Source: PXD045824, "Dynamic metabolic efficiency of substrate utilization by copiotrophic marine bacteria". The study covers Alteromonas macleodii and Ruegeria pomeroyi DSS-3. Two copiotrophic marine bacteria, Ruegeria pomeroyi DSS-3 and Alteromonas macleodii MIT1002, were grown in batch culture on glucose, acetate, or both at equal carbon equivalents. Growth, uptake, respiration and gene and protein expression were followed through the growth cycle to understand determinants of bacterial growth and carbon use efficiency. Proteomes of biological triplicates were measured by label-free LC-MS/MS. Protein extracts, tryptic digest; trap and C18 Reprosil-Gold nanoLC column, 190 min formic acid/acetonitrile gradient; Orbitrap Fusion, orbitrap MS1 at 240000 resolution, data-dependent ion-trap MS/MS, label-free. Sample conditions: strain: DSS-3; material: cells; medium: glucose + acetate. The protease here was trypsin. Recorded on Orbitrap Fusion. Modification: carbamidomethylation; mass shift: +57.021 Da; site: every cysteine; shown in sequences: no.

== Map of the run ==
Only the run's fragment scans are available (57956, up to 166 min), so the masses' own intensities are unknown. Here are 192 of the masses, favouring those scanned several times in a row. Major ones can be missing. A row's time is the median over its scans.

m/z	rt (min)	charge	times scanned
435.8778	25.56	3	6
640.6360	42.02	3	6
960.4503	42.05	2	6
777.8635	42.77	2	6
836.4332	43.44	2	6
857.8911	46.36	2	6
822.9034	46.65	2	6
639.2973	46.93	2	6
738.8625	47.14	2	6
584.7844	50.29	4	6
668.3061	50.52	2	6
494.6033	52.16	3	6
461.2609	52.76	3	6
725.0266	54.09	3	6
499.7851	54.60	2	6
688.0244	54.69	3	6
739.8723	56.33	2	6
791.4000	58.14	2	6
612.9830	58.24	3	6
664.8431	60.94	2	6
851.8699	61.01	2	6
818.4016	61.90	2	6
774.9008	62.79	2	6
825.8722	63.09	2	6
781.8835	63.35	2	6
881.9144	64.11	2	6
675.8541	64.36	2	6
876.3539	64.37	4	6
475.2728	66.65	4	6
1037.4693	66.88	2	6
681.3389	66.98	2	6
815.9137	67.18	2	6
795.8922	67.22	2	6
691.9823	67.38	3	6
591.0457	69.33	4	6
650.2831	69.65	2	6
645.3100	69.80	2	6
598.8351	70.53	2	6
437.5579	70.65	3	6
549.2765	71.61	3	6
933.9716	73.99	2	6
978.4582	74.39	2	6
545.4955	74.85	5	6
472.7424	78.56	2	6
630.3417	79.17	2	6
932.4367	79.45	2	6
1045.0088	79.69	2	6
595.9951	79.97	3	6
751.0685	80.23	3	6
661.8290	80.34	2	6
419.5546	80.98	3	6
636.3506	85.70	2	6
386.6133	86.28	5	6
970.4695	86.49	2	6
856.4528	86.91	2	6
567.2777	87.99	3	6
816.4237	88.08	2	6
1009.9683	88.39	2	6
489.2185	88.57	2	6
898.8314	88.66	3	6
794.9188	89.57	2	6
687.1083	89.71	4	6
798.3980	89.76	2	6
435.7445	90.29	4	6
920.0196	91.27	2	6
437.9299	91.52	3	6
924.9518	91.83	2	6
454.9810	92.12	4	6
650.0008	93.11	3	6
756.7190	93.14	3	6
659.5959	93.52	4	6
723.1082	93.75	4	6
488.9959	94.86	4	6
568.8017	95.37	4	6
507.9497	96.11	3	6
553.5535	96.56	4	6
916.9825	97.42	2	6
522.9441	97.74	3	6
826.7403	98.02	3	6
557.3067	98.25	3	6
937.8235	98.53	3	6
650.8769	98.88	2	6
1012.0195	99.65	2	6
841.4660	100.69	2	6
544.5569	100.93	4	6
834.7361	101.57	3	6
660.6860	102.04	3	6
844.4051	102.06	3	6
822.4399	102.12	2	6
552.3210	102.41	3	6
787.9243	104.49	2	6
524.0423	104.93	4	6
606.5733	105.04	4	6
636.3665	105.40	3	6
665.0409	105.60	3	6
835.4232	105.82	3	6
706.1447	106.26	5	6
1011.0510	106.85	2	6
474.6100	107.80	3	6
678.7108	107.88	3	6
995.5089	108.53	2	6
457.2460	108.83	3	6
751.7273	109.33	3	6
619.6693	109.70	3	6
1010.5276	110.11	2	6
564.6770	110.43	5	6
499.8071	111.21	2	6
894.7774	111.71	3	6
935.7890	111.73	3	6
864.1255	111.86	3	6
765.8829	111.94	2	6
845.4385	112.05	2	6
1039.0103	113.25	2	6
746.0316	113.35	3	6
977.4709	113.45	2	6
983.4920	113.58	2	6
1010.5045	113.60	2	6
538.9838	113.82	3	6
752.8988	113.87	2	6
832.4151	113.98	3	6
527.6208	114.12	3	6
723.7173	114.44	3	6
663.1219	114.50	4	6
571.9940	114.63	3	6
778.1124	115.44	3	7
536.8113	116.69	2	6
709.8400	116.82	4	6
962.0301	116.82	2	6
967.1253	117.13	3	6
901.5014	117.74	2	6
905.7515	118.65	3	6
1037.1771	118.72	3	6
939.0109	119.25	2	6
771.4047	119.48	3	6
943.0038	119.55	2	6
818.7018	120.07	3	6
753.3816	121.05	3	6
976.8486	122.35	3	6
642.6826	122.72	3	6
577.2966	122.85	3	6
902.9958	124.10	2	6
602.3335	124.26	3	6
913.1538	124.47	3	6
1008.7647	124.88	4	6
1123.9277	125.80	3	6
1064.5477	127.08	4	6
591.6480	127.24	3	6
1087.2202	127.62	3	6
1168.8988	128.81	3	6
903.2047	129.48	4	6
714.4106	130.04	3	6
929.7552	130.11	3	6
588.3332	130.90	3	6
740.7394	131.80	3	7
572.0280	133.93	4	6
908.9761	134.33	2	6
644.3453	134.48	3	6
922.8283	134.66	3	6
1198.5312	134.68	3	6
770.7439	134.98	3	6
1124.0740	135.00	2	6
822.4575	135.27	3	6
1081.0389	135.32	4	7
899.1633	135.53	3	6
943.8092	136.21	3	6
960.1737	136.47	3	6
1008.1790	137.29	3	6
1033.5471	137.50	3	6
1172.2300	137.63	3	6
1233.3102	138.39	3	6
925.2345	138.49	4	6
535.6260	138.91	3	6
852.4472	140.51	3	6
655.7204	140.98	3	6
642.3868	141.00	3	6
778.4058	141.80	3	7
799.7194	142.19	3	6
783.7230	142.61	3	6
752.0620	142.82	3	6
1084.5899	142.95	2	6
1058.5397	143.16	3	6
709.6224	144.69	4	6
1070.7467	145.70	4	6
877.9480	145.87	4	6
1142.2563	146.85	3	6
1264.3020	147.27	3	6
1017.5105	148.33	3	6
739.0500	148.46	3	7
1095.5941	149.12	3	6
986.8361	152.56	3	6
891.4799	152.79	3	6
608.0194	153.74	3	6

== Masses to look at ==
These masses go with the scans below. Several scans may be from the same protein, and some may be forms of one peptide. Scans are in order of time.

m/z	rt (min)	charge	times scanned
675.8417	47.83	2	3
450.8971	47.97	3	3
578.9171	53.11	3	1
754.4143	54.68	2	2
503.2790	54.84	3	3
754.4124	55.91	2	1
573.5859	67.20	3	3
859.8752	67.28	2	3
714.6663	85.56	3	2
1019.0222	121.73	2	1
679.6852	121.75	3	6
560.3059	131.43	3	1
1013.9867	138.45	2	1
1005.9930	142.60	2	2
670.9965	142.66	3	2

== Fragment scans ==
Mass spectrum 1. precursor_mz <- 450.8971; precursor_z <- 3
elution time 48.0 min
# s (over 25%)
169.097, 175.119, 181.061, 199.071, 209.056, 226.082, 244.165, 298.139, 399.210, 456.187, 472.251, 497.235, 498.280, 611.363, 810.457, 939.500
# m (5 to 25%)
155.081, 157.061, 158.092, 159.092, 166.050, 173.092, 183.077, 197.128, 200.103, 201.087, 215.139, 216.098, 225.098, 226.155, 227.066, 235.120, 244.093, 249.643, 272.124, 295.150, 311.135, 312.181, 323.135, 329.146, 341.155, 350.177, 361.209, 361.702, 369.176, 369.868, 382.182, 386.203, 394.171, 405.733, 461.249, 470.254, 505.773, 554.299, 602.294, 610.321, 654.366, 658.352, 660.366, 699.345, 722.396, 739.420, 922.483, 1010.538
Annotated peaks:
y_1 175.12
y_2 312.18
y_3 399.21
y_4 498.28
y_4(2+) 249.64
y_5 611.36
y_6 739.42
y_7 810.46
y_7(2+) 405.73
y_8 939.50
y_8(2+) 470.25
y_9 1010.54
y_9(2+) 505.77
y_10(2+) 554.30
y_10(3+) 369.87
b_2 244.09
y_1-NH3 158.09
y_2-NH3 295.15
y_3-NH3 382.18
y_6-NH3 722.40
y_6-H2O(2+) 361.21
y_6-NH3(2+) 361.70
y_8-H2O(2+) 461.25
b_2-H2O 226.08
b_2-NH3 227.07
b_3-H2O 323.14
b_4-H2O 394.17
a_2 216.10
internal PA 169.10
internal AE-CO 173.09
internal AE-H2O 183.08
internal AQ 200.10
internal AE 201.09
internal SH 225.10
internal AEA 272.12
internal PAE 298.14
internal EAQ-H2O 311.14
internal EAQ 329.15
internal PAEA 369.18
internal PAEAQ 497.24
internal PAEAQI 610.32
Likeliest peptide: ENPAEAQIVSHR (99%)
Source protein: Proline--tRNA ligase (proS, Q5LUD3)

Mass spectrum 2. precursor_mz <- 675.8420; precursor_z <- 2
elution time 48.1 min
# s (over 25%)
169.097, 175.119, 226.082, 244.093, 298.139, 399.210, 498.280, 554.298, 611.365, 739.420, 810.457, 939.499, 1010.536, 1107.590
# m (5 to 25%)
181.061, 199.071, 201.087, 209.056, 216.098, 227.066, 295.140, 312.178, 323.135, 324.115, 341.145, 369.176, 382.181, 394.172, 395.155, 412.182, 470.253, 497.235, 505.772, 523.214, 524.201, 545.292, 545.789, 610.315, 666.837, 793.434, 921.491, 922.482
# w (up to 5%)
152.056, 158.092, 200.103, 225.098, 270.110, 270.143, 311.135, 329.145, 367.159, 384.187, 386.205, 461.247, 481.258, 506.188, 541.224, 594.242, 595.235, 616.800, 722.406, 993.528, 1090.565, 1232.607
Same neutral mass as scan 1, at another charge and at about the same time. Recurring here: that scan's y_5, y_6, y_7, y_8, y_8(2+), y_9, y_9(2+) and y_10(2+).
Annotated peaks:
y_1 175.12
y_2 312.18
y_3 399.21
y_4 498.28
y_5 611.37
y_6 739.42
y_7 810.46
y_8 939.50
y_8(2+) 470.25
y_9 1010.54
y_9(2+) 505.77
y_10 1107.59
y_10(2+) 554.30
b_2 244.09
b_3 341.15
b_4 412.18
b_5 541.22
y_1-NH3 158.09
y_3-NH3 382.18
y_7-NH3 793.43
y_8-H2O 921.49
y_8-NH3 922.48
y_8-H2O(2+) 461.25
y_10-NH3 1090.57
y_10-H2O(2+) 545.29
y_10-NH3(2+) 545.79
b_2-H2O 226.08
b_2-NH3 227.07
b_3-H2O 323.14
b_3-NH3 324.12
b_4-H2O 394.17
b_4-NH3 395.16
b_5-H2O 523.21
b_5-NH3 524.20
b_6-NH3 595.24
a_2 216.10
a_4 384.19
precursor-H2O(2+) 666.84
internal PA 169.10
internal AQ 200.10
internal AE 201.09
internal SH 225.10
internal PAE 298.14
internal EAQ-H2O 311.14
internal EAQ 329.15
internal PAEA 369.18
internal PAEAQ 497.24
internal PAEAQI 610.32
Likeliest peptide: ENPAEAQIVSHR (99%)
Source protein: Proline--tRNA ligase (proS, Q5LUD3)

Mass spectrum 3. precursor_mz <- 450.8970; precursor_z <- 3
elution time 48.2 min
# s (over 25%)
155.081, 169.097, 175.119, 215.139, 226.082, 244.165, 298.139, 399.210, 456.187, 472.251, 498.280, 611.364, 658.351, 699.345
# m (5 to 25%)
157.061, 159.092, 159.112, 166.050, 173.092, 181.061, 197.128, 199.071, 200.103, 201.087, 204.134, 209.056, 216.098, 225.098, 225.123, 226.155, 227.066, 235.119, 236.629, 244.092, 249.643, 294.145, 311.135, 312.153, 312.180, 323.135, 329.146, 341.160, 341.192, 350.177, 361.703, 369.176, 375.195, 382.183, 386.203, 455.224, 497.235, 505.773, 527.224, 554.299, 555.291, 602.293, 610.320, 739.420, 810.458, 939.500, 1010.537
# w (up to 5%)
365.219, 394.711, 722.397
Same neutral mass as scan 2, in a different charge state and at about the same time. Recurring here: scan 2's y_4, y_5, y_6, y_7, y_8, y_9, y_9(2+) and y_10(2+).
Annotated peaks:
y_1 175.12
y_2 312.18
y_3 399.21
y_4 498.28
y_4(2+) 249.64
y_5 611.36
y_6 739.42
y_7 810.46
y_8 939.50
y_9 1010.54
y_9(2+) 505.77
y_10(2+) 554.30
b_2 244.09
y_3-NH3 382.18
y_6-NH3 722.40
y_6-NH3(2+) 361.70
b_2-H2O 226.08
b_2-NH3 227.07
b_3-H2O 323.14
a_2 216.10
internal PAE 298.14
internal EAQ-H2O 311.14
internal EAQ 329.15
internal PAEA 369.18
internal PAEAQ 497.24
internal PAEAQI 610.32
Likeliest peptide: ENPAEAQIVSHR (99%)
Source protein: Proline--tRNA ligase (proS, Q5LUD3)

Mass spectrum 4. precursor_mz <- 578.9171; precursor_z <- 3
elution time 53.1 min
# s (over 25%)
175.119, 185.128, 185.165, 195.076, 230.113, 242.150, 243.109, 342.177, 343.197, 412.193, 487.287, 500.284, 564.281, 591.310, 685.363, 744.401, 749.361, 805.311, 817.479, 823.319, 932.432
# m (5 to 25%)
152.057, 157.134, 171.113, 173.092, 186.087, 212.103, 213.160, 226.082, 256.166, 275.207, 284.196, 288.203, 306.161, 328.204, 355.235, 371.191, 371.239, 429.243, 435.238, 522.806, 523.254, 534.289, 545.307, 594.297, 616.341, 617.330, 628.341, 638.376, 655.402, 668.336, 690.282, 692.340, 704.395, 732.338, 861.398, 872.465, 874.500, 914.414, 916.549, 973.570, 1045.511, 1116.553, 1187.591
Annotated peaks:
y_1 175.12
y_2 288.20
y_3 435.24
y_4 564.28
y_5 692.34
y_6 749.36
b_7 823.32
y_3-CH4SO 371.24
y_4-CH4SO 500.28
y_5-CH4SO 628.34
y_6-CH4SO 685.36
y_6-NH3 732.34
b_4-H2O 412.19
b_6-H2O 690.28
b_7-H2O 805.31
Likeliest peptide: ESGRYDDYGQEM[Oxidation]LR (99%)
Source protein: Proline--tRNA ligase (proS, Q5LUD3)
Another precursor seems to contribute: NQVLLGATGTGK, 2+, precursor 579.83. Ions: b_2 243.11, b_3 342.18, y_6 534.29, y_7 591.31, y_8 704.40, y_9 817.48, y_10 916.55

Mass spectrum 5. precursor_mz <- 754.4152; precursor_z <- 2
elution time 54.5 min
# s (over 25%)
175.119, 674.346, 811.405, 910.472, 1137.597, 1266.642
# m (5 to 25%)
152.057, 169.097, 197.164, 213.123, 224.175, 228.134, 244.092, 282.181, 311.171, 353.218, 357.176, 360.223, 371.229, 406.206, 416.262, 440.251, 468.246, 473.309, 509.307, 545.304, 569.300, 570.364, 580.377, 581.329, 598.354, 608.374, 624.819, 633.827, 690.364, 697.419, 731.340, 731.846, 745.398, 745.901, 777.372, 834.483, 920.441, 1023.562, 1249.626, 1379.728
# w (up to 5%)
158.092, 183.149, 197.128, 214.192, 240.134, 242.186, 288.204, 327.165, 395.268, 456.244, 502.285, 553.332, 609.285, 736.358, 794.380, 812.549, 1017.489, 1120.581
Annotated peaks:
y_1 175.12
y_2 288.20
y_3 416.26
y_4 545.30
y_5 674.35
y_6 811.41
y_6(2+) 406.21
y_7 910.47
y_8 1023.56
y_9 1137.60
y_9(2+) 569.30
y_10 1266.64
y_10(2+) 633.83
y_11 1379.73
y_11(2+) 690.36
b_2 242.19
b_3 371.23
b_5 598.35
b_6 697.42
b_7 834.48
y_1-NH3 158.09
y_6-NH3 794.38
y_9-NH3 1120.58
y_10-NH3 1249.63
y_10-H2O(2+) 624.82
b_2-H2O 224.18
b_3-H2O 353.22
b_4-NH3 468.25
b_5-NH3 581.33
a_2 214.19
a_5 570.36
precursor-NH3(2+) 745.90
internal NI 228.13
internal EN 244.09
internal LEN 357.18
internal ENIV 456.24
Likeliest peptide: KLENIVHEEQIR (99%)
Source protein: Proline--tRNA ligase (proS, Q5LUD3)

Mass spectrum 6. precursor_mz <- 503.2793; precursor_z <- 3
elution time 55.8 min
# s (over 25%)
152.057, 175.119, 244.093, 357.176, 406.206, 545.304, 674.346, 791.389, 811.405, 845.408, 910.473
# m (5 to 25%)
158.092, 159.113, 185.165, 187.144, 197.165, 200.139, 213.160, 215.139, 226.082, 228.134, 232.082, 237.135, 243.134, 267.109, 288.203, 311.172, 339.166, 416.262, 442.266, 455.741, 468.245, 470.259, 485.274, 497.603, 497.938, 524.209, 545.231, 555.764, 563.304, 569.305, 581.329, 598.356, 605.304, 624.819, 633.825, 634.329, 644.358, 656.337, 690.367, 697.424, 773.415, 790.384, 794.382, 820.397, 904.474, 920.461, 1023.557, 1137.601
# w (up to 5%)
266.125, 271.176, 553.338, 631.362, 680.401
Same neutral mass as scan 5, in a different charge state. The peaks in common include scan 5's y_6, y_6(2+), y_7, y_8, y_9, y_9(2+), y_10(2+) and y_11(2+).
Annotated peaks:
y_1 175.12
y_2 288.20
y_3 416.26
y_4 545.30
y_5 674.35
y_6 811.41
y_6(2+) 406.21
y_7 910.47
y_7(2+) 455.74
y_8 1023.56
y_9 1137.60
y_9(2+) 569.31
y_10(2+) 633.83
y_11(2+) 690.37
b_4 485.27
b_5 598.36
b_6 697.42
y_1-NH3 158.09
y_2-NH3 271.18
y_5-H2O 656.34
y_6-NH3 794.38
y_10-H2O(2+) 624.82
b_4-NH3 468.25
b_5-NH3 581.33
b_6-NH3 680.40
precursor-NH3(3+) 497.60
internal IV-CO 185.17
internal NI-CO 200.14
internal IV 213.16
internal LE-CO 215.14
internal EN-H2O 226.08
internal NI 228.13
internal VH 237.14
internal LE 243.13
internal EN 244.09
internal HE 267.11
internal LEN-H2O 339.17
internal LEN 357.18
internal LENI 470.26
internal HEEQ 524.21
precursor-NH3(3+)+i 497.94
y_10(2+)+i 634.33
Likeliest peptide: KLENIVHEEQIR (99%)
Source protein: Proline--tRNA ligase (proS, Q5LUD3)

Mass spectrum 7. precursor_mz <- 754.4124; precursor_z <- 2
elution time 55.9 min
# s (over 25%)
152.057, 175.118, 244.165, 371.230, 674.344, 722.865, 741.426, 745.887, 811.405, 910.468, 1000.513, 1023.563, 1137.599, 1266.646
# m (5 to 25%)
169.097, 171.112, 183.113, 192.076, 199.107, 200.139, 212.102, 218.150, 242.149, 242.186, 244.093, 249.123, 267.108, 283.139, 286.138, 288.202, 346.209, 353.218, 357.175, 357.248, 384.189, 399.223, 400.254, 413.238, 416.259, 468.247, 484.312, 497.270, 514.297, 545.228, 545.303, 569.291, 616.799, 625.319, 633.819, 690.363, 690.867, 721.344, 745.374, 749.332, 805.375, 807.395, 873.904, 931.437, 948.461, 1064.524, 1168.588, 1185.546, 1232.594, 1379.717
Same precursor as scan 5. Shared peaks include scan 5's y_6, y_7, y_8, y_9, y_10, y_10(2+), y_11 and y_11(2+).
Annotated peaks:
y_1 175.12
y_2 288.20
y_3 416.26
y_4 545.30
y_5 674.34
y_6 811.41
y_7 910.47
y_8 1023.56
y_9 1137.60
y_10 1266.65
y_10(2+) 633.82
y_11 1379.72
y_11(2+) 690.36
b_2 242.19
b_3 371.23
y_10-NH3(2+) 625.32
b_3-H2O 353.22
b_4-NH3 468.25
precursor-NH3(2+) 745.89
internal QI 242.15
internal EN 244.09
internal HE 267.11
internal LEN 357.18
y_11(2+)+i 690.87
Likeliest peptide: KLENIVHEEQIR (99%)
Source protein: Proline--tRNA ligase (proS, Q5LUD3)

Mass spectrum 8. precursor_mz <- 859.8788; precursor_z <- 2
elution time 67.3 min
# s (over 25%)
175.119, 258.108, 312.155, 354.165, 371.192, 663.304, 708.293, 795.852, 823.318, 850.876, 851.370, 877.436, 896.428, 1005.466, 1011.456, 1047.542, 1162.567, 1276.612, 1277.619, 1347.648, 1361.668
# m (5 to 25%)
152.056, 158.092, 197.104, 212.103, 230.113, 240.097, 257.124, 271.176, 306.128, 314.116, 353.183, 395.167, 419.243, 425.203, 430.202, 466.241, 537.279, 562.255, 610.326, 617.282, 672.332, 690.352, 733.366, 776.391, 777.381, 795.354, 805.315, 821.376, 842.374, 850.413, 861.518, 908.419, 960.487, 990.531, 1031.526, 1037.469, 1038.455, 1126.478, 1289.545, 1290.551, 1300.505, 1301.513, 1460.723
Compared with scan 4, the neutral mass is about 15.99 Da lighter. The peaks in common include scan 4's b_7 and y_1. Shifted by that mass: that scan's y_3 to 419.24, y_6 to 733.37.
Annotated peaks:
y_1 175.12
y_3 419.24
y_6 733.37
y_7 896.43
y_8 1011.46
y_9 1126.48
y_10 1289.55
y_13(2+) 795.35
b_4 430.20
b_6 708.29
b_7 823.32
b_11 1300.51
y_1-NH3 158.09
y_2-NH3 271.18
b_7-H2O 805.32
precursor-H2O(2+) 850.88
y_13(2+)+i 795.85
precursor-H2O(2+)+i 851.37
y_10+i 1290.55
b_11+i 1301.51
Likeliest peptide: ESGRYDDYGQEMLR (99%)
Source protein: Proline--tRNA ligase (proS, Q5LUD3)
Another precursor seems to contribute: QELANDGITITNTGDR, 2+, precursor 859.42. Ions: b_2 258.11, b_3 371.19, y_5 562.26, y_6 663.30, y_7 776.39, y_8 877.44, y_10 1047.54, y_11 1162.57, y_12 1276.61, y_13 1347.65, y_14 1460.72

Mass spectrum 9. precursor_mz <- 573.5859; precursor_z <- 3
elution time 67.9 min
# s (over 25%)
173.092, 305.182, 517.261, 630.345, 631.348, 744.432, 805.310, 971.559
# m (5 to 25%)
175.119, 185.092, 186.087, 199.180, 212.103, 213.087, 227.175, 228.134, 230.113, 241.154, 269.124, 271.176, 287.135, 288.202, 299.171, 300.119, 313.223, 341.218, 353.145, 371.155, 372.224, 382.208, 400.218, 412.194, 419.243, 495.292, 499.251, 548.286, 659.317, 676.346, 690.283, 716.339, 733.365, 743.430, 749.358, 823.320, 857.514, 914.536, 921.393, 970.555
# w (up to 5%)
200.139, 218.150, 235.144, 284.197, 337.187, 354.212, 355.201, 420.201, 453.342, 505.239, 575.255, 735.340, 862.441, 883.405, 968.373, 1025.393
The same neutral mass as scan 8, in a different charge state. Recurring here: that scan's b_7, y_1, y_3 and y_6.
Annotated peaks:
y_1 175.12
y_2 288.20
y_3 419.24
y_4 548.29
y_5 676.35
y_6 733.37
b_7 823.32
y_2-NH3 271.18
y_5-NH3 659.32
y_6-NH3 716.34
b_4-H2O 412.19
b_5-H2O 575.26
b_6-H2O 690.28
b_7-H2O 805.31
b_8-H2O 968.37
b_9-H2O 1025.39
Likeliest peptide: ESGRYDDYGQEMLR (99%)
Source protein: Proline--tRNA ligase (proS, Q5LUD3)

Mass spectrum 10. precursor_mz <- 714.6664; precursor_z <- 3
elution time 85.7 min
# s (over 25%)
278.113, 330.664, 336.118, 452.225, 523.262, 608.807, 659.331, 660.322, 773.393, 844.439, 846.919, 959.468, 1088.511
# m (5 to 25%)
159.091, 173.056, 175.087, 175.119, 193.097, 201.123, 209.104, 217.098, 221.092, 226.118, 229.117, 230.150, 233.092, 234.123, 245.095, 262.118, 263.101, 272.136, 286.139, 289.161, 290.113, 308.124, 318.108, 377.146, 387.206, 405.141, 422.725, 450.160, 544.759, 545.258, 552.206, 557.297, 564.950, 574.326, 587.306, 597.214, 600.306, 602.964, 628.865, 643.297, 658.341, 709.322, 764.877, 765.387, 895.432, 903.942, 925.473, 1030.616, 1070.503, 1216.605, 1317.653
Annotated peaks:
y_1 175.12
y_2 289.16
y_3 452.23
y_4 523.26
y_5 660.32
y_5(2+) 330.66
y_6(2+) 387.21
y_7 844.44
y_7(2+) 422.73
y_8 959.47
y_9 1088.51
y_9(2+) 544.76
y_10 1216.61
y_10(2+) 608.81
y_11 1317.65
y_11(2+) 659.33
y_14(2+) 846.92
y_15(2+) 903.94
y_15(3+) 602.96
b_2 173.06
b_3 336.12
b_4 450.16
y_2-NH3 272.14
y_5-NH3 643.30
y_9-H2O 1070.50
y_13-NH3(2+) 764.88
y_15-NH3(2+) 895.43
b_3-H2O 318.11
a_3 308.12
internal GY-CO 193.10
internal DL-CO 201.12
internal HA 209.10
internal GY 221.09
internal DL 229.12
internal TK 230.15
internal NF-CO 234.12
internal NF 262.12
internal FD 263.10
internal YN 278.11
internal NFD 377.15
y_9(2+)+i 545.26
Likeliest peptide: DGYNFDLTKEDALHAYNR (99%)
Source protein: Proline--tRNA ligase (proS, Q5LUD3)

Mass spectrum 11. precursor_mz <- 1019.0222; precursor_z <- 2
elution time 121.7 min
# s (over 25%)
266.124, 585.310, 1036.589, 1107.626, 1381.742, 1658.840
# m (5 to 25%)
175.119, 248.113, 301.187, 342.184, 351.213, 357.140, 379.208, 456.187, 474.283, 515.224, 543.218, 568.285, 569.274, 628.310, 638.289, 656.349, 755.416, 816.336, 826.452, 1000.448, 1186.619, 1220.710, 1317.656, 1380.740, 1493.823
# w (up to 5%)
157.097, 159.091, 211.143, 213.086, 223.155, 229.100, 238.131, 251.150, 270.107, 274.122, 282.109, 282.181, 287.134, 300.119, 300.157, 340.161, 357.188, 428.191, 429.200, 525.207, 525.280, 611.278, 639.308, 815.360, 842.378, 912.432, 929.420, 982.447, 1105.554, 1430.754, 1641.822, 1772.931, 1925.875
Annotated peaks:
y_1 175.12
y_6 585.31
y_7 656.35
y_8 755.42
y_9 826.45
y_11 1036.59
y_12 1107.63
y_13 1220.71
y_14 1380.74
y_15 1493.82
b_3 300.12
b_4 357.14
b_5 543.22
b_7 816.34
b_8 929.42
b_9 1000.45
y_6-NH3 568.29
b_3-H2O 282.11
b_5-H2O 525.21
b_6-H2O 638.29
b_9-H2O 982.45
b_17-H2O 1658.84
a_2 157.10
a_5 515.22
internal PL 211.14
internal PD 213.09
internal PDG 270.11
internal LC 274.12
internal LAP 282.18
internal PDGW 456.19
internal PDGWL 569.27
immonium W 159.09
y_14+i 1381.74
Likeliest peptide: SPDGWLCLAPLAVAPGAQGR picked at isotope +1 (90%)
Source protein: Acetyltransferase, GNAT family (SPO0888, Q5LV14)

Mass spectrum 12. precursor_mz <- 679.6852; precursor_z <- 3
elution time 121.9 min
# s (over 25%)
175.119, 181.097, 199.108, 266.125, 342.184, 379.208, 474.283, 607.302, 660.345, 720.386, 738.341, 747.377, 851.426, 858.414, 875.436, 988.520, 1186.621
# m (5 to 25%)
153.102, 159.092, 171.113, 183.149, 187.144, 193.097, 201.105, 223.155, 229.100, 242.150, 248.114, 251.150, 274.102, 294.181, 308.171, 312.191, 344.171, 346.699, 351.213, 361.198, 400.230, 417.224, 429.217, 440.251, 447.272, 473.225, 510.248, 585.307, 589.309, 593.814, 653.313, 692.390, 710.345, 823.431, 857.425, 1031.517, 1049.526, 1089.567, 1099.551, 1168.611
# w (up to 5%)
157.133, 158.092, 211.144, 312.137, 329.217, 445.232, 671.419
Annotated peaks:
y_1 175.12
y_2 361.20
y_3 474.28
y_4 589.31
y_5 660.35
y_6 747.38
y_7 875.44
y_8 988.52
y_9 1089.57
y_10 1186.62
y_10(2+) 593.81
b_3 266.13
b_4 379.21
b_6 607.30
b_7 720.39
b_8 851.43
b_10 1049.53
y_1-NH3 158.09
y_2-NH3 344.17
y_7-H2O 857.43
y_7-NH3 858.41
y_7-H2O(2+) 429.22
y_10-H2O 1168.61
b_3-H2O 248.11
b_10-H2O 1031.52
a_4 351.21
a_7 692.39
a_8 823.43
internal PT-CO 171.11
internal PT-H2O 181.10
internal IP-CO 183.15
internal PT 199.11
internal PM-CO 201.11
internal IP 211.14
internal HI-CO 223.16
internal PM 229.10
internal LQ 242.15
internal HI 251.15
internal SAD 274.10
internal PTL-H2O 294.18
internal GHI 308.17
internal PTL 312.19
internal IPM 342.18
internal PTLQ 440.25
internal PMLM 473.23
immonium W 159.09
Likeliest peptide: AGHIPMLMPTLQSADLWR (99%)
Source protein: Proline--tRNA ligase (proS, Q5LUD3)

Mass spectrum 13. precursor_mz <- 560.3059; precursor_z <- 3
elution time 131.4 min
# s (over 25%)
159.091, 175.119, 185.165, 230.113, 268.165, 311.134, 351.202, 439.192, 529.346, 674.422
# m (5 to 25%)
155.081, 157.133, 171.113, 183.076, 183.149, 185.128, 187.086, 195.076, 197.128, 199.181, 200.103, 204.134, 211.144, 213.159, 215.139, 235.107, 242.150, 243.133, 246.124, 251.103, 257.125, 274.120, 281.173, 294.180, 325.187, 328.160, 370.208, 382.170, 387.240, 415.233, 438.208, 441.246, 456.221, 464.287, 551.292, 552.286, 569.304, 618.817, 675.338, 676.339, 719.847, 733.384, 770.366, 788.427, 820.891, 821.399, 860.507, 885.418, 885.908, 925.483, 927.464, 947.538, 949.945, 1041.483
Annotated peaks:
y_2 294.18
y_3 351.20
y_4 464.29
y_5(2+) 281.17
y_6 674.42
y_7 860.51
y_8 947.54
b_2 200.10
b_3 328.16
b_5 456.22
b_6 569.30
b_2-NH3 183.08
b_3-NH3 311.13
b_4-NH3 382.17
b_5-H2O 438.21
b_5-NH3 439.19
b_6-H2O 551.29
internal AGI 242.15
internal QAG 257.13
internal PLG 268.17
internal QAGI 370.21
internal PLGF 415.23
immonium W 159.09
Likeliest peptide: QAQAGIYSWLPLGFK (90%)
Source protein: Proline--tRNA ligase (proS, Q5LUD3)

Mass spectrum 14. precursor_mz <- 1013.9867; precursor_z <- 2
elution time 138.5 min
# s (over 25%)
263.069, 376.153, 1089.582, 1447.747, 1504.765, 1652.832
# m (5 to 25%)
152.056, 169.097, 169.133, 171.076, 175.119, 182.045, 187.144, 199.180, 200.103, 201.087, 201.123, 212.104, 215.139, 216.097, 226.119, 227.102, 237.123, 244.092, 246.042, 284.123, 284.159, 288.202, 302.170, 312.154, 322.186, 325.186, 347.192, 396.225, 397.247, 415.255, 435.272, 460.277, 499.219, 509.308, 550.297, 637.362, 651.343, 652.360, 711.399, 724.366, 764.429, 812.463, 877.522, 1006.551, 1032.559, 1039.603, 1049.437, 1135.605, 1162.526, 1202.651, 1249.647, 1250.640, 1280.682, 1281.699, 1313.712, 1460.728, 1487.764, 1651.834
Annotated peaks:
y_1 175.12
y_2 322.19
y_3 435.27
y_4 550.30
y_5 651.34
y_6 764.43
y_7 877.52
y_8 1006.55
y_9 1135.61
y_10 1249.65
y_12 1447.75
y_12(2+) 724.37
y_13 1504.77
y_14 1651.83
b_2 263.07
b_3 376.15
b_3-CH4SO 312.15
internal IT-CO 187.14
internal IT 215.14
internal TN 216.10
internal NE 244.09
y_10+i 1250.64
y_14+i 1652.83
Likeliest peptide: DM[Oxidation]LFGPTNEELITDIFR (90%)
Source protein: Proline--tRNA ligase (proS, Q5LUD3)

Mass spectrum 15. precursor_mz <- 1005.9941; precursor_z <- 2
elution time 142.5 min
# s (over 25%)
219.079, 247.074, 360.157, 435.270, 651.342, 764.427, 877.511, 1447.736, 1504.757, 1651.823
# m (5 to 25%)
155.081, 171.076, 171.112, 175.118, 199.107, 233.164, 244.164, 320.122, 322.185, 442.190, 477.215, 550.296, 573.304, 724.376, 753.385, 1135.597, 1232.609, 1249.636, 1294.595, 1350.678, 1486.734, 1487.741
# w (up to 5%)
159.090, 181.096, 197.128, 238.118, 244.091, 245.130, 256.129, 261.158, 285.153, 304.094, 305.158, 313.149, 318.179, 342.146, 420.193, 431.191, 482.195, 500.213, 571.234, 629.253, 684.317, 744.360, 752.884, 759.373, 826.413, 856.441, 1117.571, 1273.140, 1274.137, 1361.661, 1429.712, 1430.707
Compared with scan 14, this peptide measures about 15.99 Da lighter. Shared peaks include scan 14's y_6, y_7, y_9, y_10, y_12, y_12(2+), y_13 and y_14.
Annotated peaks:
y_1 175.12
y_2 322.19
y_3 435.27
y_4 550.30
y_5 651.34
y_6 764.43
y_7 877.51
y_9 1135.60
y_10 1249.64
y_11 1350.68
y_12 1447.74
y_12(2+) 724.38
y_13 1504.76
y_13(2+) 752.88
y_14 1651.82
y_14(2+) 826.41
b_2 247.07
b_3 360.16
y_2-NH3 305.16
y_10-NH3 1232.61
y_12-NH3 1430.71
y_13-H2O 1486.73
y_13-NH3 1487.74
b_3-H2O 342.15
a_2 219.08
internal GP 155.08
internal PT-CO 171.11
internal PT-H2O 181.10
internal PT 199.11
internal LF-CO 233.16
internal GPT-H2O 238.12
internal NE 244.09
internal ML 245.13
internal GPT 256.13
internal LF 261.16
internal PTN 313.15
internal LFG 318.18
internal PTNE 442.19
internal PTNEE 571.23
internal PTNEEL 684.32
y_13(2+)+i 753.39
Likeliest peptide: DMLFGPTNEELITDIFR (99%)
Source protein: Proline--tRNA ligase (proS, Q5LUD3)

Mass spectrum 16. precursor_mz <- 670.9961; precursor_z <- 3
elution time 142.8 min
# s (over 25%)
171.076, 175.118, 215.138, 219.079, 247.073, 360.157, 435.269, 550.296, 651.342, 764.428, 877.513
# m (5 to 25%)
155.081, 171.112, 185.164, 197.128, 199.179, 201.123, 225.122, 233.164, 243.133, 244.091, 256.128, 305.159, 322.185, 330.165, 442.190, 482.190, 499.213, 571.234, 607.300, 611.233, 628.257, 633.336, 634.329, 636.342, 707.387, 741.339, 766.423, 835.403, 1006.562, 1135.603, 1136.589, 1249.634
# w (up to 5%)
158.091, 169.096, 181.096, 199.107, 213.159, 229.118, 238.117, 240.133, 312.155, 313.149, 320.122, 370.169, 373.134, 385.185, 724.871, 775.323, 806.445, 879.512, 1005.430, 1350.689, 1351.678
The same neutral mass as scan 15, at another charge and at about the same time. The peaks in common include that scan's y_3, y_4, y_5, y_6, y_7, y_9, y_10 and y_11.
Annotated peaks:
y_1 175.12
y_2 322.19
y_3 435.27
y_4 550.30
y_5 651.34
y_6 764.43
y_7 877.51
y_8 1006.56
y_9 1135.60
y_10 1249.63
y_11 1350.69
b_2 247.07
b_3 360.16
b_9 1005.43
y_1-NH3 158.09
y_2-NH3 305.16
y_5-H2O 633.34
a_2 219.08
internal GP 155.08
internal PT-CO 171.11
internal PT-H2O 181.10
internal IT-H2O 197.13
internal PT 199.11
internal DI-CO 201.12
internal IT 215.14
internal EL-H2O 225.12
internal DI 229.12
internal GPT-H2O 238.12
internal EL 243.13
internal NE 244.09
internal GPT 256.13
internal ITD-H2O 312.16
internal PTN 313.15
internal ITD 330.17
internal GPTN 370.17
internal NEE 373.13
internal PTNE 442.19
internal PTNEE 571.23
Likeliest peptide: DMLFGPTNEELITDIFR (99%)
Source protein: Proline--tRNA ligase (proS, Q5LUD3)

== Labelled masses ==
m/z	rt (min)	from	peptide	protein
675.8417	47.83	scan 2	ENPAEAQIVSHR	proS
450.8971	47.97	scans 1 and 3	ENPAEAQIVSHR	proS
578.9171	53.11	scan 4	ESGRYDDYGQEM[Oxidation]LR	proS
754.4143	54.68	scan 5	KLENIVHEEQIR	proS
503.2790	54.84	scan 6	KLENIVHEEQIR	proS
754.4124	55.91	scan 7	KLENIVHEEQIR	proS
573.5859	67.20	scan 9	ESGRYDDYGQEMLR	proS
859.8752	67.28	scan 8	ESGRYDDYGQEMLR	proS
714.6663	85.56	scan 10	DGYNFDLTKEDALHAYNR	proS
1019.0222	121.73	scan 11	SPDGWLCLAPLAVAPGAQGR picked at isotope +1	Acetyltransferase, GNAT family (Q5LV14)
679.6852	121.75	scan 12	AGHIPMLMPTLQSADLWR	proS
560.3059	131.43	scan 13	QAQAGIYSWLPLGFK	proS
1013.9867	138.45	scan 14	DM[Oxidation]LFGPTNEELITDIFR	proS
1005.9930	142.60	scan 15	DMLFGPTNEELITDIFR	proS
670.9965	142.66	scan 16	DMLFGPTNEELITDIFR	proS

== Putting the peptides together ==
- Scans 1, 2, 3, 4, 5, 6, 7, 8, 9, 10, 12, 13, 14, 15 and 16: 7 peptides of Proline--tRNA ligase (proS, Q5LUD3). These scans cover residues 13-24, 34-48, 52-95, 103-119 and 159-176 of its 464 residues.